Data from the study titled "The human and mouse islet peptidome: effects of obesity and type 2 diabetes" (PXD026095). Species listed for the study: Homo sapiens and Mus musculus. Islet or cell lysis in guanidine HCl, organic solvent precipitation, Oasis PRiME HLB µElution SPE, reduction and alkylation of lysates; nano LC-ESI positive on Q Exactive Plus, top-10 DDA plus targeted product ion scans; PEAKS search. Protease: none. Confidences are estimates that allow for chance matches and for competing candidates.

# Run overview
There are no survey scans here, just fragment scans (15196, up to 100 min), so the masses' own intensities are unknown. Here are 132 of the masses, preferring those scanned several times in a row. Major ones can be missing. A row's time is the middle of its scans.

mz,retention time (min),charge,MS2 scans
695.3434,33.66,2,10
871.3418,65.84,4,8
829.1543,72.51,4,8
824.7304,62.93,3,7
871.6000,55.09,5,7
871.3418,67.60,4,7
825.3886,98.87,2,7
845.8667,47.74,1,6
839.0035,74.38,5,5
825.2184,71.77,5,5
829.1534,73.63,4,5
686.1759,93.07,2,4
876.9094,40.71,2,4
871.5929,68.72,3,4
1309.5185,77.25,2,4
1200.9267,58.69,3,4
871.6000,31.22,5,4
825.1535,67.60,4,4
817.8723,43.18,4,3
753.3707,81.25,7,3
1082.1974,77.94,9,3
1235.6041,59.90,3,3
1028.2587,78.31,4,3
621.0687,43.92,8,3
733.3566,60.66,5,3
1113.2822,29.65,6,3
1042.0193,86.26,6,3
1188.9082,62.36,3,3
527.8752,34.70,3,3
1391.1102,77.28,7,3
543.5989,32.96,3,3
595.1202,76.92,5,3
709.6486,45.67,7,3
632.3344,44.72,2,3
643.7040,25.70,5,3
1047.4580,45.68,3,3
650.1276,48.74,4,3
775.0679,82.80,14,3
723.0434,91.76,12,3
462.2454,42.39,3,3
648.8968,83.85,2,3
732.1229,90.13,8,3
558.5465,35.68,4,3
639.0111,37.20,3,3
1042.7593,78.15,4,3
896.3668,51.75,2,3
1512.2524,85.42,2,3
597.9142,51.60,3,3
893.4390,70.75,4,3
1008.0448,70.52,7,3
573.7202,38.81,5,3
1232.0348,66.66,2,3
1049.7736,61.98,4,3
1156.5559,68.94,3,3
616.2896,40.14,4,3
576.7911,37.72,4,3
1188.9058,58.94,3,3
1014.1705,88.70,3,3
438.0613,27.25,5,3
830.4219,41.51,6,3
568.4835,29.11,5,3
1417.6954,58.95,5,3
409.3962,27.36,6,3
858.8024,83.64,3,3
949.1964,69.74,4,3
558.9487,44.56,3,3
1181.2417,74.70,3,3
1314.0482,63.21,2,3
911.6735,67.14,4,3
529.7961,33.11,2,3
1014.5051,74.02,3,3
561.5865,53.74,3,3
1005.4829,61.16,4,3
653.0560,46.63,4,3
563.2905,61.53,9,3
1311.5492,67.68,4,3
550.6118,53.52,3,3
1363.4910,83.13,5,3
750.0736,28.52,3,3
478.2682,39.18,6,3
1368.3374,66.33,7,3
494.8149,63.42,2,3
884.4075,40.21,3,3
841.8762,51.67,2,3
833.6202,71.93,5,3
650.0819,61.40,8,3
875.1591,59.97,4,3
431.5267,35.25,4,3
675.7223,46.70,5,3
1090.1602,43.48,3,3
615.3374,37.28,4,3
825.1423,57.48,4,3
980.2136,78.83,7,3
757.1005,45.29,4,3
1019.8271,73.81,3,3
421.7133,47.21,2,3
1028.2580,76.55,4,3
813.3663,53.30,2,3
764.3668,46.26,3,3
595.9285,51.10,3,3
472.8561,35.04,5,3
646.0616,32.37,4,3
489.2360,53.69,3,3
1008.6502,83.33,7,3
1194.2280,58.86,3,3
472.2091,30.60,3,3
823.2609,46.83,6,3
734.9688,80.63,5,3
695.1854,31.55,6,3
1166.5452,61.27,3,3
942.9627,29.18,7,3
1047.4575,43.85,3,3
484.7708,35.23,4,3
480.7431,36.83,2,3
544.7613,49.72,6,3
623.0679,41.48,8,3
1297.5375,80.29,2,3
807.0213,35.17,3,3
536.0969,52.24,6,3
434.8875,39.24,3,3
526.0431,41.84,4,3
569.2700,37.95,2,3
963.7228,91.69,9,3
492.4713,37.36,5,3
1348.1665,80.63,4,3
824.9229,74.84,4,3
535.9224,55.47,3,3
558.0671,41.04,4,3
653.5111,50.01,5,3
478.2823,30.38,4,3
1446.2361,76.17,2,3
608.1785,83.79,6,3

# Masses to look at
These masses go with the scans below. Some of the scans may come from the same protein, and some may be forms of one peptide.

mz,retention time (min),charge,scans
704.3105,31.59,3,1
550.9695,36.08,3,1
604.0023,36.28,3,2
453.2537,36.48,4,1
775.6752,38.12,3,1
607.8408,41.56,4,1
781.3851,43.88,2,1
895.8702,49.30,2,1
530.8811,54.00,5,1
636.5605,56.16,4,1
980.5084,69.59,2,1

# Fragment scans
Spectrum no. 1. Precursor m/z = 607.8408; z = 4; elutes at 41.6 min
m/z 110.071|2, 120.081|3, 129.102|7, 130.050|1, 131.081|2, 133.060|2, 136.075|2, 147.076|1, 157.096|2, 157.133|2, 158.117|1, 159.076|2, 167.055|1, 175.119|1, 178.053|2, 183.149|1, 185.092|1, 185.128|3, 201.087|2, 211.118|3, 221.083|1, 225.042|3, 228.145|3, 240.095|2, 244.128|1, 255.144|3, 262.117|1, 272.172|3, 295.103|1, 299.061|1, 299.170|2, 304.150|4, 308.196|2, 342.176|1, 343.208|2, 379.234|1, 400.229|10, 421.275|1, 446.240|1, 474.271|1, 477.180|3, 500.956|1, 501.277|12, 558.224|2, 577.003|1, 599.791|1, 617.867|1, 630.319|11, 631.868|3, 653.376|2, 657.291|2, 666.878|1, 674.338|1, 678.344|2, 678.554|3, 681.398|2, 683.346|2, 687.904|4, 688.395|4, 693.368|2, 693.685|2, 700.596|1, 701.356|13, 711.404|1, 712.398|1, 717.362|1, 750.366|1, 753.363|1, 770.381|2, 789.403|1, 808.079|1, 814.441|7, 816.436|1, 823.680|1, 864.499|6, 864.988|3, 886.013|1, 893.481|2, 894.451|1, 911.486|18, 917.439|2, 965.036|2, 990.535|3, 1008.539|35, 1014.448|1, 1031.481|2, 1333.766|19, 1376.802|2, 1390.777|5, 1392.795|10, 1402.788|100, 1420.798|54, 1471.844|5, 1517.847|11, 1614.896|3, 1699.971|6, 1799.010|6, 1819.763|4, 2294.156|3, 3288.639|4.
Explained peaks: y1 +R = 175.119, y2 +P = 272.172, y3 +A = 343.208, y4 +G = 400.229, y5 +T = 501.277, y6 +E = 630.319, y7 +A = 701.356, y8 +L = 814.441, y9 +P = 911.486, y10 +P = 1008.539, b2 +AR = 228.145, b6 = 681.398, b12^2 = 631.868, b13 +A = 1333.766, b14 +S = 1420.798, b14^3 = 474.271, b15 +P = 1517.847, b16 +P = 1614.896, b17^2 +L = 864.499, b18 +A = 1799.010, y2-NH3 = 255.144, y7-H2O = 683.346, y7-H2O^2 = 342.176, y9-H2O = 893.481, y10-H2O = 990.535, b2-NH3 = 211.118, b14-H2O = 1402.788, a14 = 1392.795, internal SA-CO = 131.081, internal SP-CO = 157.096, internal LA-CO = 157.133, internal SA = 159.076, internal SP = 185.092, internal LA = 185.128, internal AE = 201.087, internal PPL = 308.196, internal PPLA = 379.234
Sequences that fit:
1. ARPVKEPRGLSAASPPLAETGAPR	very high, 99%
From: ProSAAS (PCSK1N, Q9UHG2, Homo sapiens)

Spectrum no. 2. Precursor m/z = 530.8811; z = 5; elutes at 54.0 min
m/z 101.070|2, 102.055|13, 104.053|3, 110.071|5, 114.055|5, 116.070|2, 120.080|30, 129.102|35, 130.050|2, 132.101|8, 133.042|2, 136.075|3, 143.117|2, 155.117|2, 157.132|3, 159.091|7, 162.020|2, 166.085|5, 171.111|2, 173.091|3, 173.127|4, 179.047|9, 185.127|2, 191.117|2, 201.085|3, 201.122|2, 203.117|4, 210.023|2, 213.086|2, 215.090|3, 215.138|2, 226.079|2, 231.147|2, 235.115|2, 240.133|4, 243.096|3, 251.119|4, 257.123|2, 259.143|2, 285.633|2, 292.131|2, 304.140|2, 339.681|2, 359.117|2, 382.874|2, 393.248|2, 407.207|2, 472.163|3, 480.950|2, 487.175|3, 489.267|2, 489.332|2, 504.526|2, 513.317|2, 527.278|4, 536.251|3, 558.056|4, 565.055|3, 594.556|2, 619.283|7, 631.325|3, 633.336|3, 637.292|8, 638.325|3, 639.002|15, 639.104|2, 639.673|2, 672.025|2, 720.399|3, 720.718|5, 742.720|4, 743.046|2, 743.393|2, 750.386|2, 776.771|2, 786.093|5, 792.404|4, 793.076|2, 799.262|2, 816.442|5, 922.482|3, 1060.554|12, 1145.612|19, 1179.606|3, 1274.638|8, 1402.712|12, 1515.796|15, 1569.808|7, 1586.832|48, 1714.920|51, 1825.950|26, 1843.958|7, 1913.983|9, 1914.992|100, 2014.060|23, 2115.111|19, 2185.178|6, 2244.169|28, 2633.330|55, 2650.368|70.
Explained peaks: y4^2 = 285.633, y8 = 1145.612, y9 +E = 1274.638, y10 +Q = 1402.712, y11 +L = 1515.796, y12 +A = 1586.832, y13 +K = 1714.920, y14 +E = 1843.958, y14^2 = 922.482, y15 +A = 1914.992, y15^3 = 639.002, y16 +V = 2014.060, y16^3 = 672.025, y17 +T = 2115.111, y18 +E = 2244.169, y19^3 +M = 792.404, b3 +KFM = 407.207, b4 +E = 536.251, b5 +T = 637.292, y1-H2O = 130.050, y12-NH3 = 1569.808, y14-H2O = 1825.950, b2-NH3 = 259.143, b5-H2O = 619.283, p-H2O^5 = 527.278, p = 2650.368, internal VA-CO = 143.117, internal AL-CO = 157.132, internal VA = 171.111, internal AE-CO = 173.091, internal TV-CO = 173.127, internal AL = 185.127, internal AE = 201.085, internal TV = 201.122, Q immonium = 101.070, E immonium = 102.055, M immonium = 104.053, H immonium = 110.071, F immonium = 120.080, Y immonium = 136.075
Sequences that fit:
1. KFMETVAEKALQEYRKKHREE	very high, 99%
From: Clusterin (CLU, P10909, Homo sapiens)

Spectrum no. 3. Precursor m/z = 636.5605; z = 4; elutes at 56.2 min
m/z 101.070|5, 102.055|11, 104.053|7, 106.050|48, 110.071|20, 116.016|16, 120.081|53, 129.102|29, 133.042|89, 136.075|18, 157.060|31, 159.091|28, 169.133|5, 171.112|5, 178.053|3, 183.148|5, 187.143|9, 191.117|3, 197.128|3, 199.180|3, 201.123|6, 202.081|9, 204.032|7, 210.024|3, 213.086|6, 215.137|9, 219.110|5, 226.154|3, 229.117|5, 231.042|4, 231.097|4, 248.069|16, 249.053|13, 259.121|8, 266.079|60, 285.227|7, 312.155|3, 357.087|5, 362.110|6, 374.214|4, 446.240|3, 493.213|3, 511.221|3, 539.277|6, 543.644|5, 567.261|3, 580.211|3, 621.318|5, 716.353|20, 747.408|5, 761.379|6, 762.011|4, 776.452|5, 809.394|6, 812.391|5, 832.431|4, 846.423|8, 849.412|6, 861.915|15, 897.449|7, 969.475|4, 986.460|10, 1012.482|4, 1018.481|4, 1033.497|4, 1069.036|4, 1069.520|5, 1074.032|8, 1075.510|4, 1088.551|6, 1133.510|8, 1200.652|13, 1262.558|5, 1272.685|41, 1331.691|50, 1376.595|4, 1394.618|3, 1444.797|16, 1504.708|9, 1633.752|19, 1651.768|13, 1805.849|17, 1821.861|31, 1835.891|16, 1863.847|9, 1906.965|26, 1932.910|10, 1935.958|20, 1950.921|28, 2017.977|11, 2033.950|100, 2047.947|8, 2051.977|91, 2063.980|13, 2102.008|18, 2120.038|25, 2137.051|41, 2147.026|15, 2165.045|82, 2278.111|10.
Explained peaks: y1 +S = 106.050, y2 +C[+57.0215] = 266.079, b2 +SN = 202.081, b3 +C[+57.0215] = 362.110, b5 +FA = 580.211, b7 +IR = 849.412, b8 +H = 986.460, b9 +F = 1133.510, b9^2 = 567.261, b10 +E = 1262.558, b11 +N = 1376.595, b12 +K = 1504.708, b13 +F = 1651.768, b14^2 +A = 861.915, b15 +V = 1821.861, b16 +E = 1950.921, b17 +T = 2051.977, b18 +L = 2165.045, b19 +I = 2278.111, y2-H2O = 248.069, y17-NH3 = 2017.977, b13-H2O = 1633.752, b16-H2O = 1932.910, b17-H2O = 2033.950, b18-H2O = 2147.026, b18-H2O^2 = 1074.032, a18 = 2137.051, internal AV = 171.112, internal TL-CO = 187.143, internal FA-CO = 191.117, internal TL-H2O = 197.128, internal VE-CO = 201.123, internal ET-H2O = 213.086, internal TL = 215.137, internal FA = 219.110, internal VE = 229.117, internal ET = 231.097, E immonium = 102.055, H immonium = 110.071, F immonium = 120.081, C(cam) immonium = 133.042
Sequences that fit:
1. SNC[+57.0215]FAIRHFENKFAVETLIC[+57.0215]S	very high, 99%
From: Integral membrane protein 2B (ITM2B, Q9Y287, Homo sapiens)

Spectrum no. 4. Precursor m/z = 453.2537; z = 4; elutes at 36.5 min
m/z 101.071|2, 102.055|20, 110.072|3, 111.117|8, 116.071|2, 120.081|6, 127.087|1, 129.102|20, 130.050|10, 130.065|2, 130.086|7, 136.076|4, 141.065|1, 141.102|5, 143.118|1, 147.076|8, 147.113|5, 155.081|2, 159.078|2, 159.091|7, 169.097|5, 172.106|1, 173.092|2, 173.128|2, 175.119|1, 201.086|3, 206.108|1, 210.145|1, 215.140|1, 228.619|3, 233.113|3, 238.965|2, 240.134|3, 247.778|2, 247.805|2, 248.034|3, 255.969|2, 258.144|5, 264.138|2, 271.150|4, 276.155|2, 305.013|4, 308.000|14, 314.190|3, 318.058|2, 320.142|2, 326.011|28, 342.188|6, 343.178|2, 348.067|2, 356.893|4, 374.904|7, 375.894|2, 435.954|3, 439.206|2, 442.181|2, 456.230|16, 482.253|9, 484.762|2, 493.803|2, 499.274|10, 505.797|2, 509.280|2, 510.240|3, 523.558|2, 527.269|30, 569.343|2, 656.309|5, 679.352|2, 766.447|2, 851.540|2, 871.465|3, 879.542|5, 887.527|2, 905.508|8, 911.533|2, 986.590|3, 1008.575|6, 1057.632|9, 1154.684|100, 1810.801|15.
Explained peaks: y1 +K = 147.113, y2 +E = 276.155, y7 = 887.527, y8 +V = 986.590, y8^2 = 493.803, y9 +A = 1057.632, y10 +P = 1154.684, b2 +RN = 271.150, b3 +A = 342.188, b4 +N = 456.230, b4^2 = 228.619, b5 +A = 527.269, b5^2 = 264.138, b6 +E = 656.309, y1-H2O = 129.102, y1-NH3 = 130.086, y2-H2O = 258.144, b4-NH3 = 439.206, b5-NH3 = 510.240, b6-NH3^2 = 320.142, a3 = 314.190, a5 = 499.274, internal PA-CO = 141.102, internal PA = 169.097, internal AE-CO = 173.092, internal AE = 201.086, internal TL = 215.140, Q immonium = 101.071, E immonium = 102.055
Sequences that fit:
1. RNANAEPAVQRTLLEK	very high, 99%
From: CD99 antigen (CD99, P14209, Homo sapiens)

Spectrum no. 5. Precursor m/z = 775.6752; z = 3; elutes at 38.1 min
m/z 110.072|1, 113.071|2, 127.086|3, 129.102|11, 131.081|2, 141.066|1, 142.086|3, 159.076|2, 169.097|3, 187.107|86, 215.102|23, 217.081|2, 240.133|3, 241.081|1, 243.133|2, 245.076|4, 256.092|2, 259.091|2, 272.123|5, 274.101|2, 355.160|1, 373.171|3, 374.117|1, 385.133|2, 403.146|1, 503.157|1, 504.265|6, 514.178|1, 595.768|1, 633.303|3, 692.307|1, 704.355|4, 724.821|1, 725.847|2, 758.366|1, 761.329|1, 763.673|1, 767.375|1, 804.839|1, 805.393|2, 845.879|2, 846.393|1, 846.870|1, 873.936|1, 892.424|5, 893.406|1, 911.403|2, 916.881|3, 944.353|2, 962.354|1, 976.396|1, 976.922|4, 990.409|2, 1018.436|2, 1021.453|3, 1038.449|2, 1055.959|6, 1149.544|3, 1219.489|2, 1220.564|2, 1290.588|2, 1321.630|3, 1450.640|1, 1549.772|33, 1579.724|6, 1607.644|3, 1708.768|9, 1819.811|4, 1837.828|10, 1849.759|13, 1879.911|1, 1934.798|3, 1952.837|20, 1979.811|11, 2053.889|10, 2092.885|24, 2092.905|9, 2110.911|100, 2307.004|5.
Explained peaks: y4 = 504.265, y5 +E = 633.303, y7 +TA = 805.393, y8 +S = 892.424, y13^2 = 725.847, y14 +E = 1579.724, y15 +E = 1708.768, y16 +E = 1837.828, y17 +D = 1952.837, y17^2 = 976.922, y18 +T = 2053.889, y19 +G = 2110.911, y19^2 = 1055.959, b2 +DV = 215.102, b3 +G = 272.123, b4 +T = 373.171, y2-H2O = 243.133, y15-H2O^2 = 845.879, y16-H2O = 1819.811, y18-H2O^2 = 1018.436, y19-H2O = 2092.905, b4-H2O = 355.160, a2 = 187.107, internal GT-CO = 131.081, internal GT-H2O = 141.066, internal GT = 159.076, internal TD = 217.081, internal EE-H2O = 241.081, internal DE = 245.076, internal GTD-H2O = 256.092, internal EE = 259.091, internal GTD = 274.101, internal DEE = 374.117, internal GTDE = 403.146, internal DEEE = 503.157
Sequences that fit:
1. DVGTDEEEETAKESTAEKDEL	very high, 99%
From: Endoplasmin (HSP90B1, P14625, Homo sapiens)

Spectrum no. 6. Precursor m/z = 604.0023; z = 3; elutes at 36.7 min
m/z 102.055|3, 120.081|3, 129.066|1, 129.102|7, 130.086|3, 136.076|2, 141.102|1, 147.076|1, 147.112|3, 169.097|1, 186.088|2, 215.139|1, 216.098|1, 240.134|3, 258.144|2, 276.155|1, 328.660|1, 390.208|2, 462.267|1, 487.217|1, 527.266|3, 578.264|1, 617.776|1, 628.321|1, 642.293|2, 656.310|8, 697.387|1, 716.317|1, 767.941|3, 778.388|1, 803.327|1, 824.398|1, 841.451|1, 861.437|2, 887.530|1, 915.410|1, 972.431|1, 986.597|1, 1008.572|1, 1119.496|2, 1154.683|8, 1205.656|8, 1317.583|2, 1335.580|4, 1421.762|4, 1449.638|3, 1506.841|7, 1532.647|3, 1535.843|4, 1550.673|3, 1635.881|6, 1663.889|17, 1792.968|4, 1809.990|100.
Same neutral mass as scan 4, in a different charge state and at about the same time. The peaks in common include that scan's b5, b6, y1, y2, y7, y8 and y10.
Explained peaks: y1 +K = 147.112, y2 +E = 276.155, y7 = 887.530, y8 +V = 986.597, y10 +PA = 1154.683, b5 = 527.266, b6 +E = 656.310, b6^2 = 328.660, b8 +PA = 824.398, b13 = 1421.762, b15 +LE = 1663.889, y1-H2O = 129.102, y1-NH3 = 130.086, y2-H2O = 258.144, y15-H2O = 1635.881, p = 1809.990, E immonium = 102.055
Sequences that fit:
1. RNANAEPAVQRTLLEK	high, 90%
From: CD99 antigen (CD99, P14209, Homo sapiens)

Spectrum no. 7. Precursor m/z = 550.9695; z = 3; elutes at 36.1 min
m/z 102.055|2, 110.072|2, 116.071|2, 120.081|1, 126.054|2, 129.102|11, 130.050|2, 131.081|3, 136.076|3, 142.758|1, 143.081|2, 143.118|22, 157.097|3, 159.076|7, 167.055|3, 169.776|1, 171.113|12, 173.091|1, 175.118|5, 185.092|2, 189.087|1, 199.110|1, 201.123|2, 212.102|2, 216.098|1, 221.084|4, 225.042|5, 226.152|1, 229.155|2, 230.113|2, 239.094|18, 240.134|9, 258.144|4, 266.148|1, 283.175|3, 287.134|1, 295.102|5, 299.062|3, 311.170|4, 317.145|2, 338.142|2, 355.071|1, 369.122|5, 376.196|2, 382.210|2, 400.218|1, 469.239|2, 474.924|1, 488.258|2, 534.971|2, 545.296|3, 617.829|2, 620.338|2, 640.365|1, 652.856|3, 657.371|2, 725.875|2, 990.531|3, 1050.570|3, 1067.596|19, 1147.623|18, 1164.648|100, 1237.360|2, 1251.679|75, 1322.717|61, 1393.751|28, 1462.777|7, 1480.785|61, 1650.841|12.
Explained peaks: y1 +R = 175.118, y10 = 1067.596, y11 +P = 1164.648, y12 +S = 1251.679, y13 +A = 1322.717, y14 +A = 1393.751, y15 +S = 1480.785, b2 +GL = 171.113, b3 +S = 258.144, b5 +AA = 400.218, y10-NH3 = 1050.570, y11-NH3 = 1147.623, y12-NH3^2 = 617.829, y13-H2O^2 = 652.856, y15-H2O = 1462.777, b3-H2O = 240.134, b4-H2O = 311.170, b5-H2O = 382.210, b6-H2O = 469.239, a2 = 143.118, p-NH3^3 = 545.296, internal SA-CO = 131.081, internal AA = 143.081, internal SP-CO = 157.097, internal SA = 159.076, internal SP = 185.092, internal LS = 201.123, internal SAA-H2O = 212.102, internal SAA = 230.113, internal SAAS = 317.145, E immonium = 102.055
Sequences that fit:
1. GLSAASPPLAETGAPRR	very high, 99%
From: ProSAAS (PCSK1N, Q9UHG2, Homo sapiens)

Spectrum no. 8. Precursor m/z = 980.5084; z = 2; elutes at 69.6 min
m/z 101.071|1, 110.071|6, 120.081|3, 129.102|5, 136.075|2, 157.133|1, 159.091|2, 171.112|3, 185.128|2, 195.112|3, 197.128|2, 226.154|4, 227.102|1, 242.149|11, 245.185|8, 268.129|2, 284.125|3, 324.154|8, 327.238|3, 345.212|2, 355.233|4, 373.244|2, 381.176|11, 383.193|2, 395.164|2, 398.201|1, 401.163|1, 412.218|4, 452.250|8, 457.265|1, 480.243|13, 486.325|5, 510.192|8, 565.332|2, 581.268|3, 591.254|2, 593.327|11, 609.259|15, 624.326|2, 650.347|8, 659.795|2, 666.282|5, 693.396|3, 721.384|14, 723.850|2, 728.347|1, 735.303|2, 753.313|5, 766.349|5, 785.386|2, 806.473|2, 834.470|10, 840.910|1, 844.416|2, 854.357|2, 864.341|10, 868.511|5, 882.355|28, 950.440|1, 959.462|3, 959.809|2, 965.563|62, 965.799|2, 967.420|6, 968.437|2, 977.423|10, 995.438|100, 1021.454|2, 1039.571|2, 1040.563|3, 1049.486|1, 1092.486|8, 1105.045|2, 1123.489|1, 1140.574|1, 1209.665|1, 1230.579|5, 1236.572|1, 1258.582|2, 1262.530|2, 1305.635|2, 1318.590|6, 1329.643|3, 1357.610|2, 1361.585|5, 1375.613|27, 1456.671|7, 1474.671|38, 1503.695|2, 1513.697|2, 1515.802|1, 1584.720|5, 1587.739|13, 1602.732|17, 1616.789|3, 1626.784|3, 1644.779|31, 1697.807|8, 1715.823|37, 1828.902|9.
Explained peaks: y2 +LL = 245.185, y4 +GA = 373.244, y5 +L = 486.325, y9 = 868.511, y10 +P = 965.563, b4 = 395.164, b5 +D = 510.192, b6 +V = 609.259, b7 +G = 666.282, b8 +S = 753.313, b9 +E = 882.355, b10 +L = 995.438, b11 +P = 1092.486, b13 +PE = 1318.590, b13^2 = 659.795, b14 +G = 1375.613, b15 +V = 1474.671, b16 +L = 1587.739, b17 +G = 1644.779, b18 +A = 1715.823, b19 +L = 1828.902, y4-H2O = 355.233, b6-H2O = 591.254, b8-H2O = 735.303, b9-H2O = 864.341, b10-H2O = 977.423, b14-H2O = 1357.610, b15-H2O = 1456.671, b16-H2O^2 = 785.386, b17-H2O = 1626.784, b18-H2O = 1697.807, a6 = 581.268, a9 = 854.357, a17 = 1616.789, internal AL-CO = 157.133, internal LG = 171.112, internal AL = 185.128, internal PP = 195.112, internal PE = 227.102, internal LGA = 242.149, internal PEG = 284.125, internal PPE = 324.154, internal PPEG = 381.176, internal PEGV = 383.193, internal PPEGV = 480.243, internal PPEGVL = 593.327, H immonium = 110.071
Sequences that fit:
1. AADHDVGSELPPEGVLGALL	very high, 99%
From: ProSAAS (PCSK1N, Q9UHG2, Homo sapiens)

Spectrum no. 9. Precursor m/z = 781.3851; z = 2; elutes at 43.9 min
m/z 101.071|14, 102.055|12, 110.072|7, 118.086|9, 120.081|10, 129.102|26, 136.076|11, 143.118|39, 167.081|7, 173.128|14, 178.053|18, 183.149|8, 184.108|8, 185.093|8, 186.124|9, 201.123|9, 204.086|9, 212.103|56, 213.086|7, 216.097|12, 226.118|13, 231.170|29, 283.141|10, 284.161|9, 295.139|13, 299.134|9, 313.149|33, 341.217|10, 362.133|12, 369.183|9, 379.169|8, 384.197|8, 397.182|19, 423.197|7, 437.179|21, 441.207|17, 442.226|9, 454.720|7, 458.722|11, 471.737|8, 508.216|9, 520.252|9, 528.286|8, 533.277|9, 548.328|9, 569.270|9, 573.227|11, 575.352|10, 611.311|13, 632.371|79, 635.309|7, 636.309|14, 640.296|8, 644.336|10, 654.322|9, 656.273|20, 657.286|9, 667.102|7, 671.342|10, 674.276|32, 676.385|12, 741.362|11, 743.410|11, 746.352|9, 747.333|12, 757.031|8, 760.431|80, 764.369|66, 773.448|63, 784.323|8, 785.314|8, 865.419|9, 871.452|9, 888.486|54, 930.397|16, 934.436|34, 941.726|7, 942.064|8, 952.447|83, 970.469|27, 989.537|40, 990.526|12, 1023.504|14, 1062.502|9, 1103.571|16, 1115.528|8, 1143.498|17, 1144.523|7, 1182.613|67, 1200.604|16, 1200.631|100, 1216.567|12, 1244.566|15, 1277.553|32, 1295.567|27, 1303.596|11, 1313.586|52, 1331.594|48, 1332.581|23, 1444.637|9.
Explained peaks: y1 +V = 118.086, y2 +I = 231.170, y5 +RTS = 575.352, y6 +G = 632.371, y7 +Q = 760.431, y8 +Q = 888.486, y9 +T = 989.537, y10 +N = 1103.571, y11 +P = 1200.631, y12^2 +S = 644.336, b3 +[-17.0265]-QYS = 362.133, b5 +PN = 573.227, b6 +T = 674.276, b8 +QQ = 930.397, b11 +GRT = 1244.566, b12 +S = 1331.594, y7-NH3 = 743.410, y8-NH3 = 871.452, y11-H2O = 1182.613, b6-H2O = 656.273, b7-H2O = 784.323, b7-NH3 = 785.314, b12-H2O = 1313.586, a11 = 1216.567, a12 = 1303.596, internal SP-H2O = 167.081, internal SI-CO = 173.128, internal PN-CO = 184.108, internal SP = 185.093, internal SI = 201.123, internal PN = 212.103, internal NT = 216.097, internal PNT-H2O = 295.139, internal SPN = 299.134, internal PNT = 313.149, internal PNTQ = 441.207, internal PNTQQ = 569.270, Q immonium = 101.071, Y immonium = 136.076
Sequences that fit:
1. [-17.0265]-QYSPNTQQGRTSIV	very high, 99%
From: Pancreatic alpha-amylase (AMY2A, P04746, Homo sapiens) (or a close relative)

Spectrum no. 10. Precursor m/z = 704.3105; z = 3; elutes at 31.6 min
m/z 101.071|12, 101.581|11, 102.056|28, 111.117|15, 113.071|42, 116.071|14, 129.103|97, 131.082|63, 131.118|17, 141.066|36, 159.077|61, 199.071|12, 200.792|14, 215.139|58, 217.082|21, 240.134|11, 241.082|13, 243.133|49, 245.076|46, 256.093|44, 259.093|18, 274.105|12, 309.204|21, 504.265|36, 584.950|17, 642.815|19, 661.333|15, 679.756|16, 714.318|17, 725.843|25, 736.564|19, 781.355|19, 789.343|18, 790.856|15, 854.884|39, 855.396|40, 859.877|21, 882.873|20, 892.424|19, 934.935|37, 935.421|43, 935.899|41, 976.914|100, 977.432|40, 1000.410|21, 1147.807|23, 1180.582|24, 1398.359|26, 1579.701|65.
Compared with scan 5, the neutral mass is about 214.09 Da lighter. Recurring here: scan 5's y4, y8, y13^2 and y17^2. Moved by the same mass: scan 5's b4 to 159.077 (b2 here).
Explained peaks: y4 = 504.265, y8 = 892.424, y12^2 = 661.333, y13^2 +E = 725.843, y15^2 +EE = 854.884, y17^2 +DE = 976.914, b2 +GT = 159.077, b3 +D = 274.105, y2-H2O = 243.133, y14-H2O^2 = 781.355, b2-H2O = 141.066, b3-H2O = 256.093, b16-NH3^2 = 859.877, a2 = 131.082, E immonium = 102.056
Sequences that fit:
1. GTDEEEETAKESTAEKDEL	high, 90%
From: Endoplasmin (HSP90B1, P14625, Homo sapiens)

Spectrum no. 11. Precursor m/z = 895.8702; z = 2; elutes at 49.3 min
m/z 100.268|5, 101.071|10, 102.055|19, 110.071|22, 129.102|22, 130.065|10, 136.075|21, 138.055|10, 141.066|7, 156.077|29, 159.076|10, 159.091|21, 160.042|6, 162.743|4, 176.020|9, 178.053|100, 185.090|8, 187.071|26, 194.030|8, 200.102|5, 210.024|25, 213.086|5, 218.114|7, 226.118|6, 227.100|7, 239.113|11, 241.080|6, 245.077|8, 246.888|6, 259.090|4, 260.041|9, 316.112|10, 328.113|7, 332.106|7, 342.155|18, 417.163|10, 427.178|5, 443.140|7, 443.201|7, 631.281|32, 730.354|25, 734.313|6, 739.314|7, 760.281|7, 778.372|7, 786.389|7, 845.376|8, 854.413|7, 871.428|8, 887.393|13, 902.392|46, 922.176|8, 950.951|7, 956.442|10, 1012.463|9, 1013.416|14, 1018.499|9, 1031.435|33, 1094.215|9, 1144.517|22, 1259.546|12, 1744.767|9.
Explained peaks: y1 +H = 156.077, y2 +W = 342.155, y3 +T = 443.201, y5 +ST = 631.281, y6 +V = 730.354, y7 +D = 845.376, y8 +G = 902.392, y9 +E = 1031.435, y10 +L = 1144.517, y11 +D = 1259.546, b2 +AD = 187.071, b3 +E = 316.112, b4 +T = 417.163, y9-H2O = 1013.416, a2 = 159.076, internal DE = 245.077, internal TDD = 332.106, E immonium = 102.055, H immonium = 110.071, W immonium = 159.091
Sequences that fit:
1. ADETDDLEGDVSTTWH	very high, 99%
From: Eukaryotic translation initiation factor 4B (EIF4B, P23588, Homo sapiens)

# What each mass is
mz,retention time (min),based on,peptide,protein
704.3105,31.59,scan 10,GTDEEEETAKESTAEKDEL,HSP90B1
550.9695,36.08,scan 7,GLSAASPPLAETGAPRR,PCSK1N
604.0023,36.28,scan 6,RNANAEPAVQRTLLEK,CD99
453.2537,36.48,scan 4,RNANAEPAVQRTLLEK,CD99
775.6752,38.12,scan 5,DVGTDEEEETAKESTAEKDEL,HSP90B1
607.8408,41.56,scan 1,ARPVKEPRGLSAASPPLAETGAPR,PCSK1N
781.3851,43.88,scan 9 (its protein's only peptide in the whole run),[-17.0265]-QYSPNTQQGRTSIV,AMY2A (or a close relative) (rests on one peptide)
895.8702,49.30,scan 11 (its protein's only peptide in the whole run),ADETDDLEGDVSTTWH,EIF4B (rests on one peptide)
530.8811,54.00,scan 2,KFMETVAEKALQEYRKKHREE,CLU
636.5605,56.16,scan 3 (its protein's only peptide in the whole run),SNC[+57.0215]FAIRHFENKFAVETLIC[+57.0215]S,ITM2B (rests on one peptide)
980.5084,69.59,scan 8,AADHDVGSELPPEGVLGALL,PCSK1N

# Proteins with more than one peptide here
- Scans 1, 7 and 8: 3 peptides of ProSAAS (PCSK1N, Q9UHG2, Homo sapiens). These scans cover residues 34-58 and 221-240 of its 260 residues.
- Scans 5 and 10: 2 peptides of Endoplasmin (HSP90B1, P14625, Homo sapiens). These scans cover residues 783-803 of its 803 residues.